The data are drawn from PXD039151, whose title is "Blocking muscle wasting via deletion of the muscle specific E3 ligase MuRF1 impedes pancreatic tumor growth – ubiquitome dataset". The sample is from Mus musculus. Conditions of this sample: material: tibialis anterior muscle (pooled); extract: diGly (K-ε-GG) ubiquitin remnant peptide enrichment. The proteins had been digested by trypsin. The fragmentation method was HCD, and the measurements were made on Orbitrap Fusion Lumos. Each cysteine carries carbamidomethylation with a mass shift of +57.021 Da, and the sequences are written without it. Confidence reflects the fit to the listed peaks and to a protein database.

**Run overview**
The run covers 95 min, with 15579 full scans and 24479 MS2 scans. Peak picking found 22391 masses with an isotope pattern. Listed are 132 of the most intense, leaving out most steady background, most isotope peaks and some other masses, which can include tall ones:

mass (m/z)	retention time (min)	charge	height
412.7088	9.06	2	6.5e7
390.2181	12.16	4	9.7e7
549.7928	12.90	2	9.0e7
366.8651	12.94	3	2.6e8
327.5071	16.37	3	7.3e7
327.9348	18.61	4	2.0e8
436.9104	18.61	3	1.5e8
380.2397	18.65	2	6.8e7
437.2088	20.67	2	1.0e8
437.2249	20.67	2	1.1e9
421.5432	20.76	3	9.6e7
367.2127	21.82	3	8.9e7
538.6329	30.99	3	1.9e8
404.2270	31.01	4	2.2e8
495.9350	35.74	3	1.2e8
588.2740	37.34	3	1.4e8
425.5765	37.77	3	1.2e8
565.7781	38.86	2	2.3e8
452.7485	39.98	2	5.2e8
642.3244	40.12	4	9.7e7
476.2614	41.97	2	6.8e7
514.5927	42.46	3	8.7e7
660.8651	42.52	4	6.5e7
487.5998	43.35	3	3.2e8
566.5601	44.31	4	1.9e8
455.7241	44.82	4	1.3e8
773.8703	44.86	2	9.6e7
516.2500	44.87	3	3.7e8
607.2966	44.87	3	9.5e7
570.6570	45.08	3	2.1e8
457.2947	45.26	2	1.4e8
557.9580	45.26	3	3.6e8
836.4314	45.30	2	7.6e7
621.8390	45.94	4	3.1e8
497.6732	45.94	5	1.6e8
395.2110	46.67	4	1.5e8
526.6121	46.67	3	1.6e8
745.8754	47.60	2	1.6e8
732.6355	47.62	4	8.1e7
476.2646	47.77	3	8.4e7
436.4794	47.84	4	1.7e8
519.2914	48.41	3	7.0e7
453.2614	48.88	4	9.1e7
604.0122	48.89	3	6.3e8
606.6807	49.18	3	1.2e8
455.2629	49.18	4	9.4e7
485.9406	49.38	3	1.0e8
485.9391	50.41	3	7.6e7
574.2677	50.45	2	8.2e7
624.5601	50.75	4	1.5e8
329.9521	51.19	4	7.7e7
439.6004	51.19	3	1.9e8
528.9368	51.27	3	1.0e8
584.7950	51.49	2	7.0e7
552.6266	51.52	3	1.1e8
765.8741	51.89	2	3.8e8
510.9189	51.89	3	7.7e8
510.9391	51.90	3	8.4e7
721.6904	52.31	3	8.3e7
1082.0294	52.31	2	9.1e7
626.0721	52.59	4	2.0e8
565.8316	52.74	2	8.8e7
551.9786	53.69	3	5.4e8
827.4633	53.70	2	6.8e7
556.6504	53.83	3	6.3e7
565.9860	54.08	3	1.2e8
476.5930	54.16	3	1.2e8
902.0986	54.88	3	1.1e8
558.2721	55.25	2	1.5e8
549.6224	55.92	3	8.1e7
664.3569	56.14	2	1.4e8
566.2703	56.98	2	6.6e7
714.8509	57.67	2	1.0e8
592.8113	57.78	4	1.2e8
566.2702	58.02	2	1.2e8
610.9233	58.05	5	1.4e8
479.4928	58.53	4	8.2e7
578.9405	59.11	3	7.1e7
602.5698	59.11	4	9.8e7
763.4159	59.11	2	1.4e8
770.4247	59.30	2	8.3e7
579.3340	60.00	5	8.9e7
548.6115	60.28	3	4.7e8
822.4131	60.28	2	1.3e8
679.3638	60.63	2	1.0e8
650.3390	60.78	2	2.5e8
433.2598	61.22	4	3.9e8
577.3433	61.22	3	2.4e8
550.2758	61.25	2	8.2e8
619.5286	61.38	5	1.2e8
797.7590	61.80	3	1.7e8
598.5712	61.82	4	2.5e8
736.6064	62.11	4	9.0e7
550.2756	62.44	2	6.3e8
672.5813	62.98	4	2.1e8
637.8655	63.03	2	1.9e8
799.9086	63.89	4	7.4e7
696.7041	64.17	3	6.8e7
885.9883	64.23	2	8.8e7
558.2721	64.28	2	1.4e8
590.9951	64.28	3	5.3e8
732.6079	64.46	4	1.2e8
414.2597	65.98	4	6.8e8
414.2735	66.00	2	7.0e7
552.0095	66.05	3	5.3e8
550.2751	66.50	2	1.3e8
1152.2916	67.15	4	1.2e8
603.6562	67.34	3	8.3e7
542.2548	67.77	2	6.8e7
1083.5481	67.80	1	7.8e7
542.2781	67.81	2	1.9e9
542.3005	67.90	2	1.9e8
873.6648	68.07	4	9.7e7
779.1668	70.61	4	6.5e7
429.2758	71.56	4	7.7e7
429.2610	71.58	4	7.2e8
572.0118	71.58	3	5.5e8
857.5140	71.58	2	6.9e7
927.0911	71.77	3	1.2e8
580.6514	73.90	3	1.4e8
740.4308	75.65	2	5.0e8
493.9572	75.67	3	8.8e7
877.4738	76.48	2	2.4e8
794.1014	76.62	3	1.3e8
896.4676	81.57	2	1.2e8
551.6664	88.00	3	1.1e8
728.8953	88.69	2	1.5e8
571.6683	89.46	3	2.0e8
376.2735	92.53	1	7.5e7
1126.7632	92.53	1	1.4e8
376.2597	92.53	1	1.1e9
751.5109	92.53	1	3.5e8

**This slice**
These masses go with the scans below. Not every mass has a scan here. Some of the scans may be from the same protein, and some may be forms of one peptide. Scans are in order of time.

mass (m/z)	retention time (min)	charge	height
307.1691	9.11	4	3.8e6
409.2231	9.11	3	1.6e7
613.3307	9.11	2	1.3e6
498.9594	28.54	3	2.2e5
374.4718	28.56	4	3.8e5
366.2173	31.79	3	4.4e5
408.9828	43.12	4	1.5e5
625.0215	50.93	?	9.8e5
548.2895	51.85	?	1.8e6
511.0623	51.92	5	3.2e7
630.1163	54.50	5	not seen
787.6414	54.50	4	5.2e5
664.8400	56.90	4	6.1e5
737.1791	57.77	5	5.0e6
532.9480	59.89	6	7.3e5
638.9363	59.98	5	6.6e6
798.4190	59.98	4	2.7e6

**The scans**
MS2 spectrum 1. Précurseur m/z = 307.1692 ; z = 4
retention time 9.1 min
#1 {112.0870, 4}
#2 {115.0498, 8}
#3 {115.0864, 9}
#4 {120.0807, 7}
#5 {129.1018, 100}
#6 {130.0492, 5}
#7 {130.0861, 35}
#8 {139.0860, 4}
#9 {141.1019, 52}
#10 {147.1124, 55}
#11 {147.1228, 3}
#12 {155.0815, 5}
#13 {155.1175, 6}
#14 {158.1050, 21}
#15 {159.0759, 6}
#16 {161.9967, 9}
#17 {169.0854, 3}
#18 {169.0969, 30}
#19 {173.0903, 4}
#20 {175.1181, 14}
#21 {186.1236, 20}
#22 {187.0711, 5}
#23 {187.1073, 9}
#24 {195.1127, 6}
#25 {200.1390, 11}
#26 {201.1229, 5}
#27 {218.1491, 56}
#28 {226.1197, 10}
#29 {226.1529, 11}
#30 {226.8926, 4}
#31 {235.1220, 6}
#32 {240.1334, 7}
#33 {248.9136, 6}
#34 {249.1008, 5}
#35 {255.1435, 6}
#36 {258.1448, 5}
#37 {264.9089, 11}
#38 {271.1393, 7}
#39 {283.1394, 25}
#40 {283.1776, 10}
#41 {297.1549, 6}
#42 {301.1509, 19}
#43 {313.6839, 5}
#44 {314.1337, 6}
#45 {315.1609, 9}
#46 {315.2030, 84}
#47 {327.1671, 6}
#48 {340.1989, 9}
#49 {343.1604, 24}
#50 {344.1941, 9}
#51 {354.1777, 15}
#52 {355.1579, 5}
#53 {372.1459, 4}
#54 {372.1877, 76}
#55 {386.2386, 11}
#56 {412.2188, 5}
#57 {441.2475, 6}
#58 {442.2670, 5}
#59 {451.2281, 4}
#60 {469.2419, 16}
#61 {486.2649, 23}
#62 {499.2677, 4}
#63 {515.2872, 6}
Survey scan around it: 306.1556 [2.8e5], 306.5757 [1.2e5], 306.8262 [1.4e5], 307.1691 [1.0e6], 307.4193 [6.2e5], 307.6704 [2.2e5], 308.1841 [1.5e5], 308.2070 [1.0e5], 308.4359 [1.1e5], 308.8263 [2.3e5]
Fragment ions: 147.1124 -> y(1) +K | 218.1491 -> y(2) +A | 315.2030 -> y(3) +P | 158.1050 -> y(3)^2 | 386.2386 -> y(4) +A | 515.2872 -> y(5) +E | 258.1448 -> y(5)^2 | 186.1236 -> b(2) +GK | 301.1509 -> b(3) +D | 372.1877 -> b(4) +A | 469.2419 -> b(5) +P | 235.1220 -> b(5)^2 | 129.1018 -> y(1)-H2O | 130.0861 -> y(1)-NH3 | 200.1390 -> y(2)-H2O | 201.1229 -> y(2)-NH3 | 169.0969 -> b(2)-NH3 | 283.1394 -> b(3)-H2O | 354.1777 -> b(4)-H2O | 355.1579 -> b(4)-NH3 | 451.2281 -> b(5)-H2O | 226.1197 -> b(5)-H2O^2 | 344.1941 -> a(4) | 441.2475 -> a(5) | 159.0759 -> int(DA-CO) | 187.0711 -> int(DA) | 240.1334 -> int(APA) | 340.1989 -> int(PK[+114.0429]) | 412.2188 -> int(KDAP)
Best match: GKDAPK[+114.0429]EAPAK - 0.99

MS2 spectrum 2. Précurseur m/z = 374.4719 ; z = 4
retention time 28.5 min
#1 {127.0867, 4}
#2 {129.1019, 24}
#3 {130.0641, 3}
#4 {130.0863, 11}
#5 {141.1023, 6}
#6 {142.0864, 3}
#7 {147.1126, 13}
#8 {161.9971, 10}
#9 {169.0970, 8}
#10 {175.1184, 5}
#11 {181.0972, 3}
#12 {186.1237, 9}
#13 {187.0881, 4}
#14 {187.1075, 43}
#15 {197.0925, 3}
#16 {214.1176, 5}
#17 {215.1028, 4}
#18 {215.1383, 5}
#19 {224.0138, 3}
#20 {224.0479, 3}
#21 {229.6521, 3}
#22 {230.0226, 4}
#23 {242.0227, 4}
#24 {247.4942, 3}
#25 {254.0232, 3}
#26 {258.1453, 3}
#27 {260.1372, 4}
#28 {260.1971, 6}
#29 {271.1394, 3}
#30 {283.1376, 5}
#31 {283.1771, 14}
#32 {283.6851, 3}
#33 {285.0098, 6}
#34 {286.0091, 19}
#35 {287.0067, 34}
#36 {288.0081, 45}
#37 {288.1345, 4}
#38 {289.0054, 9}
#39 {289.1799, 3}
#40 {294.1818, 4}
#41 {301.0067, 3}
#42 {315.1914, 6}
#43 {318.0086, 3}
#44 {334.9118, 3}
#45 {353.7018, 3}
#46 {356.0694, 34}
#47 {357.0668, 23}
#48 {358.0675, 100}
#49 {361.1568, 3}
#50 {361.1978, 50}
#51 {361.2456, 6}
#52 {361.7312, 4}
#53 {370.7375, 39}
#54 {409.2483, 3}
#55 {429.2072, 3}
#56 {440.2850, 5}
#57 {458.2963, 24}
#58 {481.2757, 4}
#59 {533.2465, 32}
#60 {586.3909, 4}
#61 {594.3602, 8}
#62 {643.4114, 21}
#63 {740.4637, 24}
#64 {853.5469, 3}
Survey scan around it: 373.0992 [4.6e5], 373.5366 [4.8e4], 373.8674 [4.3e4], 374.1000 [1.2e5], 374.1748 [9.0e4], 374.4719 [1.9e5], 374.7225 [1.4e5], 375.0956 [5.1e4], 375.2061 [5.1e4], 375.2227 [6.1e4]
Fragment ions: 147.1126 -> y(1) +K | 260.1971 -> y(2) +I | 361.2456 -> y(3) +T | 458.2963 -> y(4) +P | 229.6521 -> y(4)^2 | 586.3909 -> y(5) +K | 643.4114 -> y(6) +G | 740.4637 -> y(7) +P | 370.7375 -> y(7)^2 | 247.4942 -> y(7)^3 | 853.5469 -> y(8) +L | 214.1176 -> b(2) +VN | 271.1394 -> b(3) +G | 129.1019 -> y(1)-H2O | 130.0863 -> y(1)-NH3 | 440.2850 -> y(4)-H2O | 361.7312 -> y(7)-H2O^2 | 197.0925 -> b(2)-NH3 | 186.1237 -> a(2) | 283.1771 -> int(PGK) | 429.2072 -> int(GK[+114.0429]E) | 481.2757 -> int(PGKPT) | 594.3602 -> int(PGKPTI)
Best match: VNGK[+114.0429]ELPGKPTIK - 0.99

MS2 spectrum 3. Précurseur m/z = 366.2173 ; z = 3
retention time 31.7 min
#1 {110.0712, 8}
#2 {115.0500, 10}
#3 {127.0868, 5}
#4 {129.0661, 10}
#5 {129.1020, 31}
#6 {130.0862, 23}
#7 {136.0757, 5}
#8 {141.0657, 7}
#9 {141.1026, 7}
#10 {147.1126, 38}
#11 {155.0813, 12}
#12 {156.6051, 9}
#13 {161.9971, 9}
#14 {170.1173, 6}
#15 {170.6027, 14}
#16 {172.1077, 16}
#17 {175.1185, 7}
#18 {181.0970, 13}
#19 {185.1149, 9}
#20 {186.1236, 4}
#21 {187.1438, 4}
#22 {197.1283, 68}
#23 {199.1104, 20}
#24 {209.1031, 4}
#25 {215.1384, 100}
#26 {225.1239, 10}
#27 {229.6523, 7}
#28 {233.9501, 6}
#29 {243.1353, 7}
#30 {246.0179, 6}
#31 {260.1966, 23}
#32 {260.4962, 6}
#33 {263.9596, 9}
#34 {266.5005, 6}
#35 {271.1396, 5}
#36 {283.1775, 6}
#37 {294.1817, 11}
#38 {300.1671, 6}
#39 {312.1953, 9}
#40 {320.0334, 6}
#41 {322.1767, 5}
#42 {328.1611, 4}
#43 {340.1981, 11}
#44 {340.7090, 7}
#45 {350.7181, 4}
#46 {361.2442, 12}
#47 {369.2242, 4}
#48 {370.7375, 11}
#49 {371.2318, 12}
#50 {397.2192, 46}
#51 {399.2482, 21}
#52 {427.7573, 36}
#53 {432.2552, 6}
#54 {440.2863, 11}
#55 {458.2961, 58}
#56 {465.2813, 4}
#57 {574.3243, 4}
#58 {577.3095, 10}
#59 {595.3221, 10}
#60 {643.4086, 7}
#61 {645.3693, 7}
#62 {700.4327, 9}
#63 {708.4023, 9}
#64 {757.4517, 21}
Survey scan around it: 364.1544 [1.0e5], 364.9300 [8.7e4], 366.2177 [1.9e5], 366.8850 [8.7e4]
Compared with scan 2, the neutral mass is about 398.23 Da lighter. The peaks in common include that scan's y(1), y(2), y(3), y(4) and y(4)^2.
Fragment ions: 147.1126 -> y(1) +K | 260.1966 -> y(2) +I | 361.2442 -> y(3) +T | 458.2961 -> y(4) +P | 229.6523 -> y(4)^2 | 700.4327 -> y(5) +K[+114.0429] | 350.7181 -> y(5)^2 | 757.4517 -> y(6) +G | 427.7573 -> y(7)^2 +P | 243.1353 -> b(2) +EL | 129.1020 -> y(1)-H2O | 130.0862 -> y(1)-NH3 | 440.2863 -> y(4)-H2O | 225.1239 -> b(2)-H2O | 322.1767 -> b(3)-H2O | 215.1384 -> a(2) | 127.0868 -> int(PG-CO) | 155.0813 -> int(PG) | 300.1671 -> int(GK[+114.0429]) | 340.1981 -> int(K[+114.0429]P) | 397.2192 -> int(PGK[+114.0429]) | 595.3221 -> int(PGK[+114.0429]PT) | 708.4023 -> int(PGK[+114.0429]PTI)
Best match: ELPGK[+114.0429]PTIK - 0.99

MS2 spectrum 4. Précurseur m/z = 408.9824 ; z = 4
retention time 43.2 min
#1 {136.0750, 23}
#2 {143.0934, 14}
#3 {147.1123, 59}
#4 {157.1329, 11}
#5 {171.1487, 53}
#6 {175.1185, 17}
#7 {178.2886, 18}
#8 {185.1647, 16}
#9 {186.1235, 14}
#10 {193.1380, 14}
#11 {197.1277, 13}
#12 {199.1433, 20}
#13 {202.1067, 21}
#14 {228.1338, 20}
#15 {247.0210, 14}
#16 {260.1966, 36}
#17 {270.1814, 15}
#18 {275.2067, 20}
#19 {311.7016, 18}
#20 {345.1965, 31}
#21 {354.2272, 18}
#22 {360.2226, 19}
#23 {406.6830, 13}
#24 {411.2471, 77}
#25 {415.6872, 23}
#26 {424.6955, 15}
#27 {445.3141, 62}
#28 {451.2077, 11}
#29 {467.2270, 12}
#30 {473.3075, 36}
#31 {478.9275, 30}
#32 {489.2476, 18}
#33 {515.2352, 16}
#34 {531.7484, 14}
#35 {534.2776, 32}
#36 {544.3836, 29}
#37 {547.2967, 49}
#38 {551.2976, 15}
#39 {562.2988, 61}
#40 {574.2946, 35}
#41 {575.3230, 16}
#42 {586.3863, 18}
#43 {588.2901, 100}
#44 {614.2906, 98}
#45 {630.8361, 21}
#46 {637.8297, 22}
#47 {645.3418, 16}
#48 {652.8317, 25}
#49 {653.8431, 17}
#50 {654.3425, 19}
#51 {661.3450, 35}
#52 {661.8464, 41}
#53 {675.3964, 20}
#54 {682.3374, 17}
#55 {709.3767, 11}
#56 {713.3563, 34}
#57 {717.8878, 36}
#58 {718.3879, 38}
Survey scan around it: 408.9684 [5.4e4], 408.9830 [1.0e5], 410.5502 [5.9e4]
Fragment ions: 147.1123 -> y(1) +K | 260.1966 -> y(2) +I | 411.2471 -> y(6)^2 | 575.3230 -> y(9)^2 +RGD | 661.3450 -> y(11)^2 +GD | 717.8878 -> y(12)^2 +L | 478.9275 -> y(12)^3 | 199.1433 -> b(2) +VV | 652.8317 -> y(11)-NH3^2 | 709.3767 -> y(12)-NH3^2 | 171.1487 -> a(2) | 270.1814 -> int(VLG) | 562.2988 -> int(YRLE) | 136.0750 -> imm(Y) | 661.8464 -> y(11)^2 13C | 718.3879 -> y(12)^2 13C
Best match: VVLGDRGDYRLEIK - 0.90

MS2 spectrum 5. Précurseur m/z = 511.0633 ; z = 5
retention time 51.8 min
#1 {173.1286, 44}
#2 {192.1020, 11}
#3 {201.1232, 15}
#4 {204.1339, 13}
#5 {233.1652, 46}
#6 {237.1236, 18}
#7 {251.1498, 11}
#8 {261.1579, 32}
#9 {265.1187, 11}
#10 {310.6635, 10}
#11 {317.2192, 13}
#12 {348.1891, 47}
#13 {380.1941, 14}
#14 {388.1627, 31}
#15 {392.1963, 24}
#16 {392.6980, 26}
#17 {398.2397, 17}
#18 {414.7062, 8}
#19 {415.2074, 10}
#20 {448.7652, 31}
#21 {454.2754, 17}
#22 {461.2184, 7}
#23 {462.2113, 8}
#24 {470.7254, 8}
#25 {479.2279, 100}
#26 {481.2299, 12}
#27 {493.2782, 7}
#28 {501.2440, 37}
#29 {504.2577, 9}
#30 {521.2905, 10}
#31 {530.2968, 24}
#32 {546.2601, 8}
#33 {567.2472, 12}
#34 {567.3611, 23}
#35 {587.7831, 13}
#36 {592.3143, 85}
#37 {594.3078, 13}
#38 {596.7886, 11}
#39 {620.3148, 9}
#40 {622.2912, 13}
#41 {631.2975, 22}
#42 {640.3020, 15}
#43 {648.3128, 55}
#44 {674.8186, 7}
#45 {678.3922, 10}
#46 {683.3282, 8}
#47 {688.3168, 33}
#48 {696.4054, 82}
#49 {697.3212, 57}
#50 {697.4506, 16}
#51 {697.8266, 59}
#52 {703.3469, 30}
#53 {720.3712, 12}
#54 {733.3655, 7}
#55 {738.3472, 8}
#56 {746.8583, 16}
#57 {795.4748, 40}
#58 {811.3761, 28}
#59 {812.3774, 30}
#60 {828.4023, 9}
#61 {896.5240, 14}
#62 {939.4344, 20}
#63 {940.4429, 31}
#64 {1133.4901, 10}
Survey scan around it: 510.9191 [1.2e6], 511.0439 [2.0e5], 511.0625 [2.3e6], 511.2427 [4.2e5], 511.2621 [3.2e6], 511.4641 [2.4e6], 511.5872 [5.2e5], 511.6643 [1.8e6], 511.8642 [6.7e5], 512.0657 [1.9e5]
Fragment ions: 204.1339 -> y(2) +GK | 317.2192 -> y(3) +I | 454.2754 -> y(4) +H | 567.3611 -> y(5) +L | 696.4054 -> y(6) +E | 795.4748 -> y(7) +V | 398.2397 -> y(7)^2 | 896.5240 -> y(8) +T | 448.7652 -> y(8)^2 | 530.2968 -> y(9)^2 +Y | 261.1579 -> b(2) +FI | 546.2601 -> b(9)^2 | 596.7886 -> b(10)^2 +T | 640.3020 -> b(11)^2 +S | 697.3212 -> b(12)^2 +N | 746.8583 -> b(13)^2 +V | 678.3922 -> y(6)-H2O | 521.2905 -> y(9)-H2O^2 | 587.7831 -> b(10)-H2O^2 | 631.2975 -> b(11)-H2O^2 | 688.3168 -> b(12)-H2O^2 | 738.3472 -> b(13)-NH3^2 | 233.1652 -> a(2) | 380.1941 -> int(ELH) | 493.2782 -> int(ELHI) | 697.8266 -> b(12)^2 13C
Best match: FIFKESHDSTSNVYTVELHIGK - 0.99
Another precursor seems to contribute: SYHIFYQIMSNK/3 at m/z 510.92, with 348.1891 -> y(3) | 388.1627 -> b(3) | 479.2279 -> y(4) | 501.2440 -> b(4) | 592.3143 -> y(5) | 648.3128 -> b(5) | 720.3712 -> y(6) | 811.3761 -> b(6) | 939.4344 -> b(7)

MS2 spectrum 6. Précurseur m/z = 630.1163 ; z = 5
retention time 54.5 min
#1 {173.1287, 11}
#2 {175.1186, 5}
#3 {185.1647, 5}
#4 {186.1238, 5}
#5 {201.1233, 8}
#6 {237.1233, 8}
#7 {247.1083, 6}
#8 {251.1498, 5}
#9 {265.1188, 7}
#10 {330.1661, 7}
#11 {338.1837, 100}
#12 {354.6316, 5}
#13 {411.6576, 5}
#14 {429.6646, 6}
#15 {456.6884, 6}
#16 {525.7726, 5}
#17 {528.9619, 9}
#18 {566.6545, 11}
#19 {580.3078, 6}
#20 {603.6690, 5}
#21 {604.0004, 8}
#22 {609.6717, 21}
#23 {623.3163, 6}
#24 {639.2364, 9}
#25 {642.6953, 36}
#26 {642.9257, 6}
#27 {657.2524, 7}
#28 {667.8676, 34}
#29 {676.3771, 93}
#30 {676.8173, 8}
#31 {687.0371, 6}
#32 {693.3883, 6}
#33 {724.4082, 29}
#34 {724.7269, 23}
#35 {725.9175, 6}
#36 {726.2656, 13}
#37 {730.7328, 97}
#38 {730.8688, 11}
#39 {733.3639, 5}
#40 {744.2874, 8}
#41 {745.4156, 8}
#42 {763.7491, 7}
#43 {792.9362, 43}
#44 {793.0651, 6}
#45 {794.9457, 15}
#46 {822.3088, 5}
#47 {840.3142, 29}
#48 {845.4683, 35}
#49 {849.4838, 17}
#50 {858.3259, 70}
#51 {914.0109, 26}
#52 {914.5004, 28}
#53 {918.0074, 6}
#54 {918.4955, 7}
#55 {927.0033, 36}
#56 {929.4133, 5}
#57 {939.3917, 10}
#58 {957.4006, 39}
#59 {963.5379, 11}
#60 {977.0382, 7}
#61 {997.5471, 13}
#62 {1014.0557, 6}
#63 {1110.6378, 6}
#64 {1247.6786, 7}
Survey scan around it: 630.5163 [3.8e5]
Fragment ions: 175.1186 -> y(1) +R | 338.1837 -> y(2) +Y | 525.7726 -> y(9)^2 | 667.8676 -> y(12)^2 +GKV | 724.4082 -> y(13)^2 +I | 792.9362 -> y(14)^2 +H | 528.9619 -> y(14)^3 | 849.4838 -> y(15)^2 +L | 566.6545 -> y(15)^3 | 914.0109 -> y(16)^2 +E | 609.6717 -> y(16)^3 | 963.5379 -> y(17)^2 +V | 642.6953 -> y(17)^3 | 1014.0557 -> y(18)^2 +T | 676.3771 -> y(18)^3 | 730.7328 -> y(19)^3 +Y | 763.7491 -> y(20)^3 +V | 657.2524 -> b(6) | 744.2874 -> b(7) +S | 858.3259 -> b(8) +N | 429.6646 -> b(8)^2 | 957.4006 -> b(9) +V | 247.1083 -> y(4)-NH3^2 | 639.2364 -> b(6)-H2O | 726.2656 -> b(7)-H2O | 840.3142 -> b(8)-H2O | 939.3917 -> b(9)-H2O | 173.1287 -> int(TV-CO) | 186.1238 -> int(GK) | 201.1233 -> int(TV) | 237.1233 -> int(YT-CO) | 251.1498 -> int(LH) | 265.1188 -> int(YT) | 330.1661 -> int(TVE)
Best match: ESHDSTSNVYTVELHIGKVVLGDRGDYR - 0.99

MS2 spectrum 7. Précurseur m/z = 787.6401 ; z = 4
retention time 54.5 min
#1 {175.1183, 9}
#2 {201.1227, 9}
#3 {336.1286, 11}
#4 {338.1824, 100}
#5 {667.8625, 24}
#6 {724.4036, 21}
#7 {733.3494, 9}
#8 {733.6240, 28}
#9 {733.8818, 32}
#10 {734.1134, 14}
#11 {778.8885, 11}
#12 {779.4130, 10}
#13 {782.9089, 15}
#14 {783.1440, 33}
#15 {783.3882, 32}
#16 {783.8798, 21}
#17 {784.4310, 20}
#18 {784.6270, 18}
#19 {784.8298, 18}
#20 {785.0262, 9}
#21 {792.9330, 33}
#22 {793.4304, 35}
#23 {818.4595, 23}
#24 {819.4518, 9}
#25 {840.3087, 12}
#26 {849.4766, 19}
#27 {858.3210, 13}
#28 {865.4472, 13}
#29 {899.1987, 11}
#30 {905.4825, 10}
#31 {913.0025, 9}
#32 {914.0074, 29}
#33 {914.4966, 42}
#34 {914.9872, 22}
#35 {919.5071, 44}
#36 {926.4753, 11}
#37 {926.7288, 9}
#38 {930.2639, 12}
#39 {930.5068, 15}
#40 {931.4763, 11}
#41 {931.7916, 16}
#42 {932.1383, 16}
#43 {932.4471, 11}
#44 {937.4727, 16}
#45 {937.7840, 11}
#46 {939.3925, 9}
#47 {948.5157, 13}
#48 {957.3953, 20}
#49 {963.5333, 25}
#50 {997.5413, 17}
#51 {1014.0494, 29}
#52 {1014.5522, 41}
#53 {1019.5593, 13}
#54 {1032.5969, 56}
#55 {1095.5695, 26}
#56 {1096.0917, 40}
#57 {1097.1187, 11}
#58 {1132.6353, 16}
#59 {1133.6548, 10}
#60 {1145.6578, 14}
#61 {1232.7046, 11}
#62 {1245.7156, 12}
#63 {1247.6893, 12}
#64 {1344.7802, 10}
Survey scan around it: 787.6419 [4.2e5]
Fragment ions: 175.1183 -> y(1) +R | 338.1824 -> y(2) +Y | 667.8625 -> y(12)^2 | 724.4036 -> y(13)^2 +I | 792.9330 -> y(14)^2 +H | 849.4766 -> y(15)^2 +L | 914.0074 -> y(16)^2 +E | 963.5333 -> y(17)^2 +V | 1014.0494 -> y(18)^2 +T | 858.3210 -> b(8) | 957.3953 -> b(9) +V | 905.4825 -> y(16)-NH3^2 | 336.1286 -> b(3)-H2O | 840.3087 -> b(8)-H2O | 783.1440 -> p-NH3^4 | 783.3882 -> p-NH3^4 13C | 793.4304 -> y(14)^2 13C | 1014.5522 -> y(18)^2 13C
Best match: ESHDSTSNVYTVELHIGKVVLGDRGDYR selected as M+1 - 0.90

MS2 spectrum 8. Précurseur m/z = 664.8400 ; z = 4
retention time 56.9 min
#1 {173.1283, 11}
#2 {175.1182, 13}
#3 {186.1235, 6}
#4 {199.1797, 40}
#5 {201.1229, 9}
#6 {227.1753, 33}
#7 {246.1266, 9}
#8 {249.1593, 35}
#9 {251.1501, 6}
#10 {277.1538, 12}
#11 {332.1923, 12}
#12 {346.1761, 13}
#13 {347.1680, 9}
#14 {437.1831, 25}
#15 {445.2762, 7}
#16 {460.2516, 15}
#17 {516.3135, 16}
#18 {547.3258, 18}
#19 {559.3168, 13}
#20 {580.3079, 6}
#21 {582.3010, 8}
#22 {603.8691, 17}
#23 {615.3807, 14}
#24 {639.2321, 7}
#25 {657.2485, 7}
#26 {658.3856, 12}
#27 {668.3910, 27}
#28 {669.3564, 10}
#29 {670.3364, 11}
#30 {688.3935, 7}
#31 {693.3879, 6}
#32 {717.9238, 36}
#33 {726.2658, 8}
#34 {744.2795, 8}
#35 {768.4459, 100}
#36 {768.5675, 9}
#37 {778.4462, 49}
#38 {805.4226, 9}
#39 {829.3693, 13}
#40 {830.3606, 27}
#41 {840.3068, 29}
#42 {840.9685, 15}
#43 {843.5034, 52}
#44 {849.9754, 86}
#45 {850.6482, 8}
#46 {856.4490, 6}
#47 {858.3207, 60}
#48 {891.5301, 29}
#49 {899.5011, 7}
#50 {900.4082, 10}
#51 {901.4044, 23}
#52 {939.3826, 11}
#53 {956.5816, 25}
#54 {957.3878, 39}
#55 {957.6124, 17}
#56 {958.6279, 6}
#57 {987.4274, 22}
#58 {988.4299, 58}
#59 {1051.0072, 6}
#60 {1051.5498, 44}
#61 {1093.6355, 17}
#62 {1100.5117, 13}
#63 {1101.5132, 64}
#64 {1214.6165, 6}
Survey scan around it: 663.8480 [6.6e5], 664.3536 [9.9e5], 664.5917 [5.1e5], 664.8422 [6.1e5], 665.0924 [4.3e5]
Fragment ions: 175.1182 -> y(1) +R | 347.1680 -> y(3) +GD | 460.2516 -> y(4) +L | 559.3168 -> y(5) +V | 658.3856 -> y(6) +V | 843.5034 -> y(8) +GK | 956.5816 -> y(9) +I | 1093.6355 -> y(10) +H | 547.3258 -> y(10)^2 | 603.8691 -> y(11)^2 +L | 668.3910 -> y(12)^2 +E | 717.9238 -> y(13)^2 +V | 768.4459 -> y(14)^2 +T | 849.9754 -> y(15)^2 +Y | 899.5011 -> y(16)^2 +V | 657.2485 -> b(6) | 744.2795 -> b(7) +S | 858.3207 -> b(8) +N | 957.3878 -> b(9) +V | 840.9685 -> y(15)-H2O^2 | 639.2321 -> b(6)-H2O | 726.2658 -> b(7)-H2O | 840.3068 -> b(8)-H2O | 939.3826 -> b(9)-H2O | 173.1283 -> int(TV-CO) | 186.1235 -> int(GK) | 201.1229 -> int(TV) | 251.1501 -> int(LH)
Best match: ESHDSTSNVYTVELHIGKVVLGDR selected as M+1 - 0.99

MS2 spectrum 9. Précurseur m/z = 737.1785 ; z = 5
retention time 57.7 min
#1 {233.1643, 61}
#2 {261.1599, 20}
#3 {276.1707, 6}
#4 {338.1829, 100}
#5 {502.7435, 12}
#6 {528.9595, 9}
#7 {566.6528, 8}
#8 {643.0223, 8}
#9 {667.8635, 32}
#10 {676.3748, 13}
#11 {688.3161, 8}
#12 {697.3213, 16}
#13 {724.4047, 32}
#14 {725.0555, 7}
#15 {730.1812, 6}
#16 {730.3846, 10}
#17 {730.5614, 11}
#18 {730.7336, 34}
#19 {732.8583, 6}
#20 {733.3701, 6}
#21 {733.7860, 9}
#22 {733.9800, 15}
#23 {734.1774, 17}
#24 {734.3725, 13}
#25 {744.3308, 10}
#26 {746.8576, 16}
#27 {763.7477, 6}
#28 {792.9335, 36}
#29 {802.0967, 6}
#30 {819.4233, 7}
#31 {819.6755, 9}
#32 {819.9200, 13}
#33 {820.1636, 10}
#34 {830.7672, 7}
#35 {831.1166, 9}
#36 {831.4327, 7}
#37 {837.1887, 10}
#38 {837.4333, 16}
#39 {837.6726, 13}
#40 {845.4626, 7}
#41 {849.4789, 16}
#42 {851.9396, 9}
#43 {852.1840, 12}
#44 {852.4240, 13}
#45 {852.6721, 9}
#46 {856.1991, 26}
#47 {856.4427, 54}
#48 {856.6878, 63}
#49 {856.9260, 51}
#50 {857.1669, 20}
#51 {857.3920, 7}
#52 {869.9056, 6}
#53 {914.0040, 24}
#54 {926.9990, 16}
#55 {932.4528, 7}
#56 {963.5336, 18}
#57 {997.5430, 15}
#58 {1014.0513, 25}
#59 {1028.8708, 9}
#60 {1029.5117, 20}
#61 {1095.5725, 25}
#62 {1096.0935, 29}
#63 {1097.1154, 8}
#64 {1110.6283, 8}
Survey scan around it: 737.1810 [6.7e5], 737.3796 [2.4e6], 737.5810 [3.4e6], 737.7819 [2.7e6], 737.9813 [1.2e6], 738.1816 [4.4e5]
Compared with scan 6, this peptide measures about 535.31 Da heavier. Shared peaks include scan 6's y(15)^2, y(15)^3, y(16)^2, y(17)^2, y(18)^2, y(18)^3, y(19)^3 and y(20)^3. Moved by the same mass, divided by the ion's charge: that scan's b(8)^2 to 697.3213 (b(12)^2 here).
Fragment ions: 338.1829 -> y(2) +YR | 667.8635 -> y(12)^2 | 724.4047 -> y(13)^2 +I | 792.9335 -> y(14)^2 +H | 528.9595 -> y(14)^3 | 849.4789 -> y(15)^2 +L | 566.6528 -> y(15)^3 | 914.0040 -> y(16)^2 +E | 963.5336 -> y(17)^2 +V | 1014.0513 -> y(18)^2 +T | 676.3748 -> y(18)^3 | 1095.5725 -> y(19)^2 +Y | 730.7336 -> y(19)^3 | 763.7477 -> y(20)^3 +V | 830.7672 -> y(22)^3 +SN | 261.1599 -> b(2) +FI | 502.7435 -> b(8)^2 | 697.3213 -> b(12)^2 | 746.8576 -> b(13)^2 +V | 688.3161 -> b(12)-H2O^2 | 869.9056 -> b(15)-H2O^2 | 233.1643 -> a(2) | 733.7860 -> p-NH3^5 | 276.1707 -> int(FK) | 733.9800 -> p-NH3^5 13C | 734.1774 -> p-NH3^5 13C2 | 734.3725 -> p-NH3^5 13C3
Best match: FIFKESHDSTSNVYTVELHIGKVVLGDRGDYR - 0.90

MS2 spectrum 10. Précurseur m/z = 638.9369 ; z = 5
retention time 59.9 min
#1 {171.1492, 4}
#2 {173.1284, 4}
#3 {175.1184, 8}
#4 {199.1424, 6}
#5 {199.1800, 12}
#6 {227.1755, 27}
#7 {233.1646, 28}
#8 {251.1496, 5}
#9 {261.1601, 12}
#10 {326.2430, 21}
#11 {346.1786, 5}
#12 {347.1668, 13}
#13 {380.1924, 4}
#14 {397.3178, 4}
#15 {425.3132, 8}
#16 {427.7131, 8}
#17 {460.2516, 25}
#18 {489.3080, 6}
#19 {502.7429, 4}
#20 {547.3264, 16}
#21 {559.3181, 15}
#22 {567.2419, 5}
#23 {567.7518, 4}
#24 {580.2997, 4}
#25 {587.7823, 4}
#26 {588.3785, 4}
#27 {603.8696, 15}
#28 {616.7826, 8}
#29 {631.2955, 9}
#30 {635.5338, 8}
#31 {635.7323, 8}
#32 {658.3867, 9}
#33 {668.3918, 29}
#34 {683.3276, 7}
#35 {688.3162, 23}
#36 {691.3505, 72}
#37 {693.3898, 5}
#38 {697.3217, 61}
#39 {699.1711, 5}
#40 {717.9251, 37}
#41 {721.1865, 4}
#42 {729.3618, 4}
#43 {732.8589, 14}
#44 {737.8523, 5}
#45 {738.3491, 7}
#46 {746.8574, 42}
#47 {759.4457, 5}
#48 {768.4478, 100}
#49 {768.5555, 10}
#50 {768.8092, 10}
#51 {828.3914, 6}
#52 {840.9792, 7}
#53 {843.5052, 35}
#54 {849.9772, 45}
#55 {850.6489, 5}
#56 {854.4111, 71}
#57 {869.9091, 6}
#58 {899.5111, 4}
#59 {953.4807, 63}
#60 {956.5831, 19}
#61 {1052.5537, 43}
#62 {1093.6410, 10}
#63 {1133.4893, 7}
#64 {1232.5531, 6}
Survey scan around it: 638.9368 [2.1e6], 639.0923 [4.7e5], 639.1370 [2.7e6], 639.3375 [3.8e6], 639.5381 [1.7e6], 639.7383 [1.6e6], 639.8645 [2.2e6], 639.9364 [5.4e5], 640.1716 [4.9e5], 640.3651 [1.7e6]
Against scan 9, the neutral mass is about 491.21 Da lighter. Shared peaks include that scan's b(2), b(8)^2, b(12)^2 and b(13)^2. Shifted by that mass, divided by the ion's charge: that scan's y(14)^2 to 547.3264 (y(10)^2 here), y(15)^2 to 603.8696 (y(11)^2 here), y(16)^2 to 668.3918 (y(12)^2 here), y(17)^2 to 717.9251 (y(13)^2 here), y(18)^2 to 768.4478 (y(14)^2 here).
Fragment ions: 175.1184 -> y(1) +R | 347.1668 -> y(3) +GD | 460.2516 -> y(4) +L | 559.3181 -> y(5) +V | 658.3867 -> y(6) +V | 843.5052 -> y(8) +GK | 956.5831 -> y(9) +I | 1093.6410 -> y(10) +H | 547.3264 -> y(10)^2 | 603.8696 -> y(11)^2 +L | 668.3918 -> y(12)^2 +E | 717.9251 -> y(13)^2 +V | 768.4478 -> y(14)^2 +T | 849.9772 -> y(15)^2 +Y | 899.5111 -> y(16)^2 +V | 261.1601 -> b(2) +FI | 502.7429 -> b(8)^2 | 697.3217 -> b(12)^2 | 746.8574 -> b(13)^2 +V | 828.3914 -> b(14)^2 +Y | 759.4457 -> y(14)-H2O^2 | 840.9792 -> y(15)-H2O^2 | 587.7823 -> b(10)-H2O^2 | 631.2955 -> b(11)-H2O^2 | 688.3162 -> b(12)-H2O^2 | 737.8523 -> b(13)-H2O^2 | 738.3491 -> b(13)-NH3^2 | 869.9091 -> b(15)-H2O^2 | 233.1646 -> a(2) | 635.5338 -> p-NH3^5 | 171.1492 -> int(VV-CO) | 199.1424 -> int(VV) | 251.1496 -> int(LH) | 380.1924 -> int(ELH) | 635.7323 -> p-NH3^5 13C
Best match: FIFKESHDSTSNVYTVELHIGKVVLGDR - 0.99

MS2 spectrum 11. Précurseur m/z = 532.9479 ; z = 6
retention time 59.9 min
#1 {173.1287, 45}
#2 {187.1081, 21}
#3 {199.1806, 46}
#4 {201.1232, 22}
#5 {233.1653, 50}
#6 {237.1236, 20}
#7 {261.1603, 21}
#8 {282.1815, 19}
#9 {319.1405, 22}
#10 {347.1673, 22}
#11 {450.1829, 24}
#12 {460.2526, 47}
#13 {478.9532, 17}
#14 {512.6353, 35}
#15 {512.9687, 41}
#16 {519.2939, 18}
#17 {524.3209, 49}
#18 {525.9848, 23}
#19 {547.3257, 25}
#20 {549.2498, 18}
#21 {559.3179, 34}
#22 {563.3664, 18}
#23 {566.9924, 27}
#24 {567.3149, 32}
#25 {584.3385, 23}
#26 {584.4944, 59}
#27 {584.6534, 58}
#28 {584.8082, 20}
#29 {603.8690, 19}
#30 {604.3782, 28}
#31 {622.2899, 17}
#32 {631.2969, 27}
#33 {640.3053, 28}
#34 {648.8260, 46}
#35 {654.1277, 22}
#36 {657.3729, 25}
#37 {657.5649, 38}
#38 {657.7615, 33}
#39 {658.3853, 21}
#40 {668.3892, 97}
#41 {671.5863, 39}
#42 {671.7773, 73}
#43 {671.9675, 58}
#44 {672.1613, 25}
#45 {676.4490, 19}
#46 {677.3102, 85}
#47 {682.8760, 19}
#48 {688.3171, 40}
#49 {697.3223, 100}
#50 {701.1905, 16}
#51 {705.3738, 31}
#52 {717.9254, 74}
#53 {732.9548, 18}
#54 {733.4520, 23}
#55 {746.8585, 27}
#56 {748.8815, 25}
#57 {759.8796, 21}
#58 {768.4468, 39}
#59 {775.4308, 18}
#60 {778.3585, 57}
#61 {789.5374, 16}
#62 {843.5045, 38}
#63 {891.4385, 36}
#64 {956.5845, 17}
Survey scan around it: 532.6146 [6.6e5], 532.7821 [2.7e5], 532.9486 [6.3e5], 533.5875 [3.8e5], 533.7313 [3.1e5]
Fragment ions: 347.1673 -> y(3) +GDR | 460.2526 -> y(4) +L | 559.3179 -> y(5) +V | 658.3853 -> y(6) +V | 843.5045 -> y(8) +GK | 956.5845 -> y(9) +I | 547.3257 -> y(10)^2 +H | 603.8690 -> y(11)^2 +L | 668.3892 -> y(12)^2 +E | 717.9254 -> y(13)^2 +V | 478.9532 -> y(13)^3 | 768.4468 -> y(14)^2 +T | 512.6353 -> y(14)^3 | 566.9924 -> y(15)^3 +Y | 261.1603 -> b(2) +FI | 640.3053 -> b(11)^2 | 697.3223 -> b(12)^2 +N | 746.8585 -> b(13)^2 +V | 519.2939 -> b(4)-NH3 | 631.2969 -> b(11)-H2O^2 | 688.3171 -> b(12)-H2O^2 | 233.1653 -> a(2) | 512.9687 -> y(14)^3 13C
Best match: FIFKESHDSTSNVYTVELHIGKVVLGDR selected as M+2 - 0.99

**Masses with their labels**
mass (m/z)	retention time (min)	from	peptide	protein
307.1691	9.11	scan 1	GKDAPK[+114.0429]EAPAK	Mybpc2
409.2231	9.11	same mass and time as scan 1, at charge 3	GKDAPK[+114.0429]EAPAK	Mybpc2
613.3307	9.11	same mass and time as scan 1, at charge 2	GKDAPK[+114.0429]EAPAK	Mybpc2
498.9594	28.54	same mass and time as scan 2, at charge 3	VNGK[+114.0429]ELPGKPTIK	Mybpc2
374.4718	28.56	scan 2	VNGK[+114.0429]ELPGKPTIK	Mybpc2
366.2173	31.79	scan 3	ELPGK[+114.0429]PTIK	Mybpc2
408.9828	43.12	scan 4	VVLGDRGDYRLEIK	Mybpc2
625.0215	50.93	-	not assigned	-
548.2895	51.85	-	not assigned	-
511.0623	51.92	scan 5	FIFKESHDSTSNVYTVELHIGK	Mybpc2
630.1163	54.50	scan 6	ESHDSTSNVYTVELHIGKVVLGDRGDYR	Mybpc2
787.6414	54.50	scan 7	ESHDSTSNVYTVELHIGKVVLGDRGDYR selected as M+1	Mybpc2
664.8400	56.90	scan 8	ESHDSTSNVYTVELHIGKVVLGDR selected as M+1	Mybpc2
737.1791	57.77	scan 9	FIFKESHDSTSNVYTVELHIGKVVLGDRGDYR	Mybpc2
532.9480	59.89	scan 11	FIFKESHDSTSNVYTVELHIGKVVLGDR selected as M+2	Mybpc2
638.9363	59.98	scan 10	FIFKESHDSTSNVYTVELHIGKVVLGDR	Mybpc2
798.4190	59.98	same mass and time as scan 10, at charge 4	FIFKESHDSTSNVYTVELHIGKVVLGDR	Mybpc2

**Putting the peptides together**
- Scans 1, 2, 3, 4, 5, 6, 7, 8, 9, 10 and 11: 9 peptides of Myosin-binding protein C, fast-type (Mybpc2, Q5XKE0). These scans cover residues 14-24, 71-83 and 100-135 of its 1136 residues.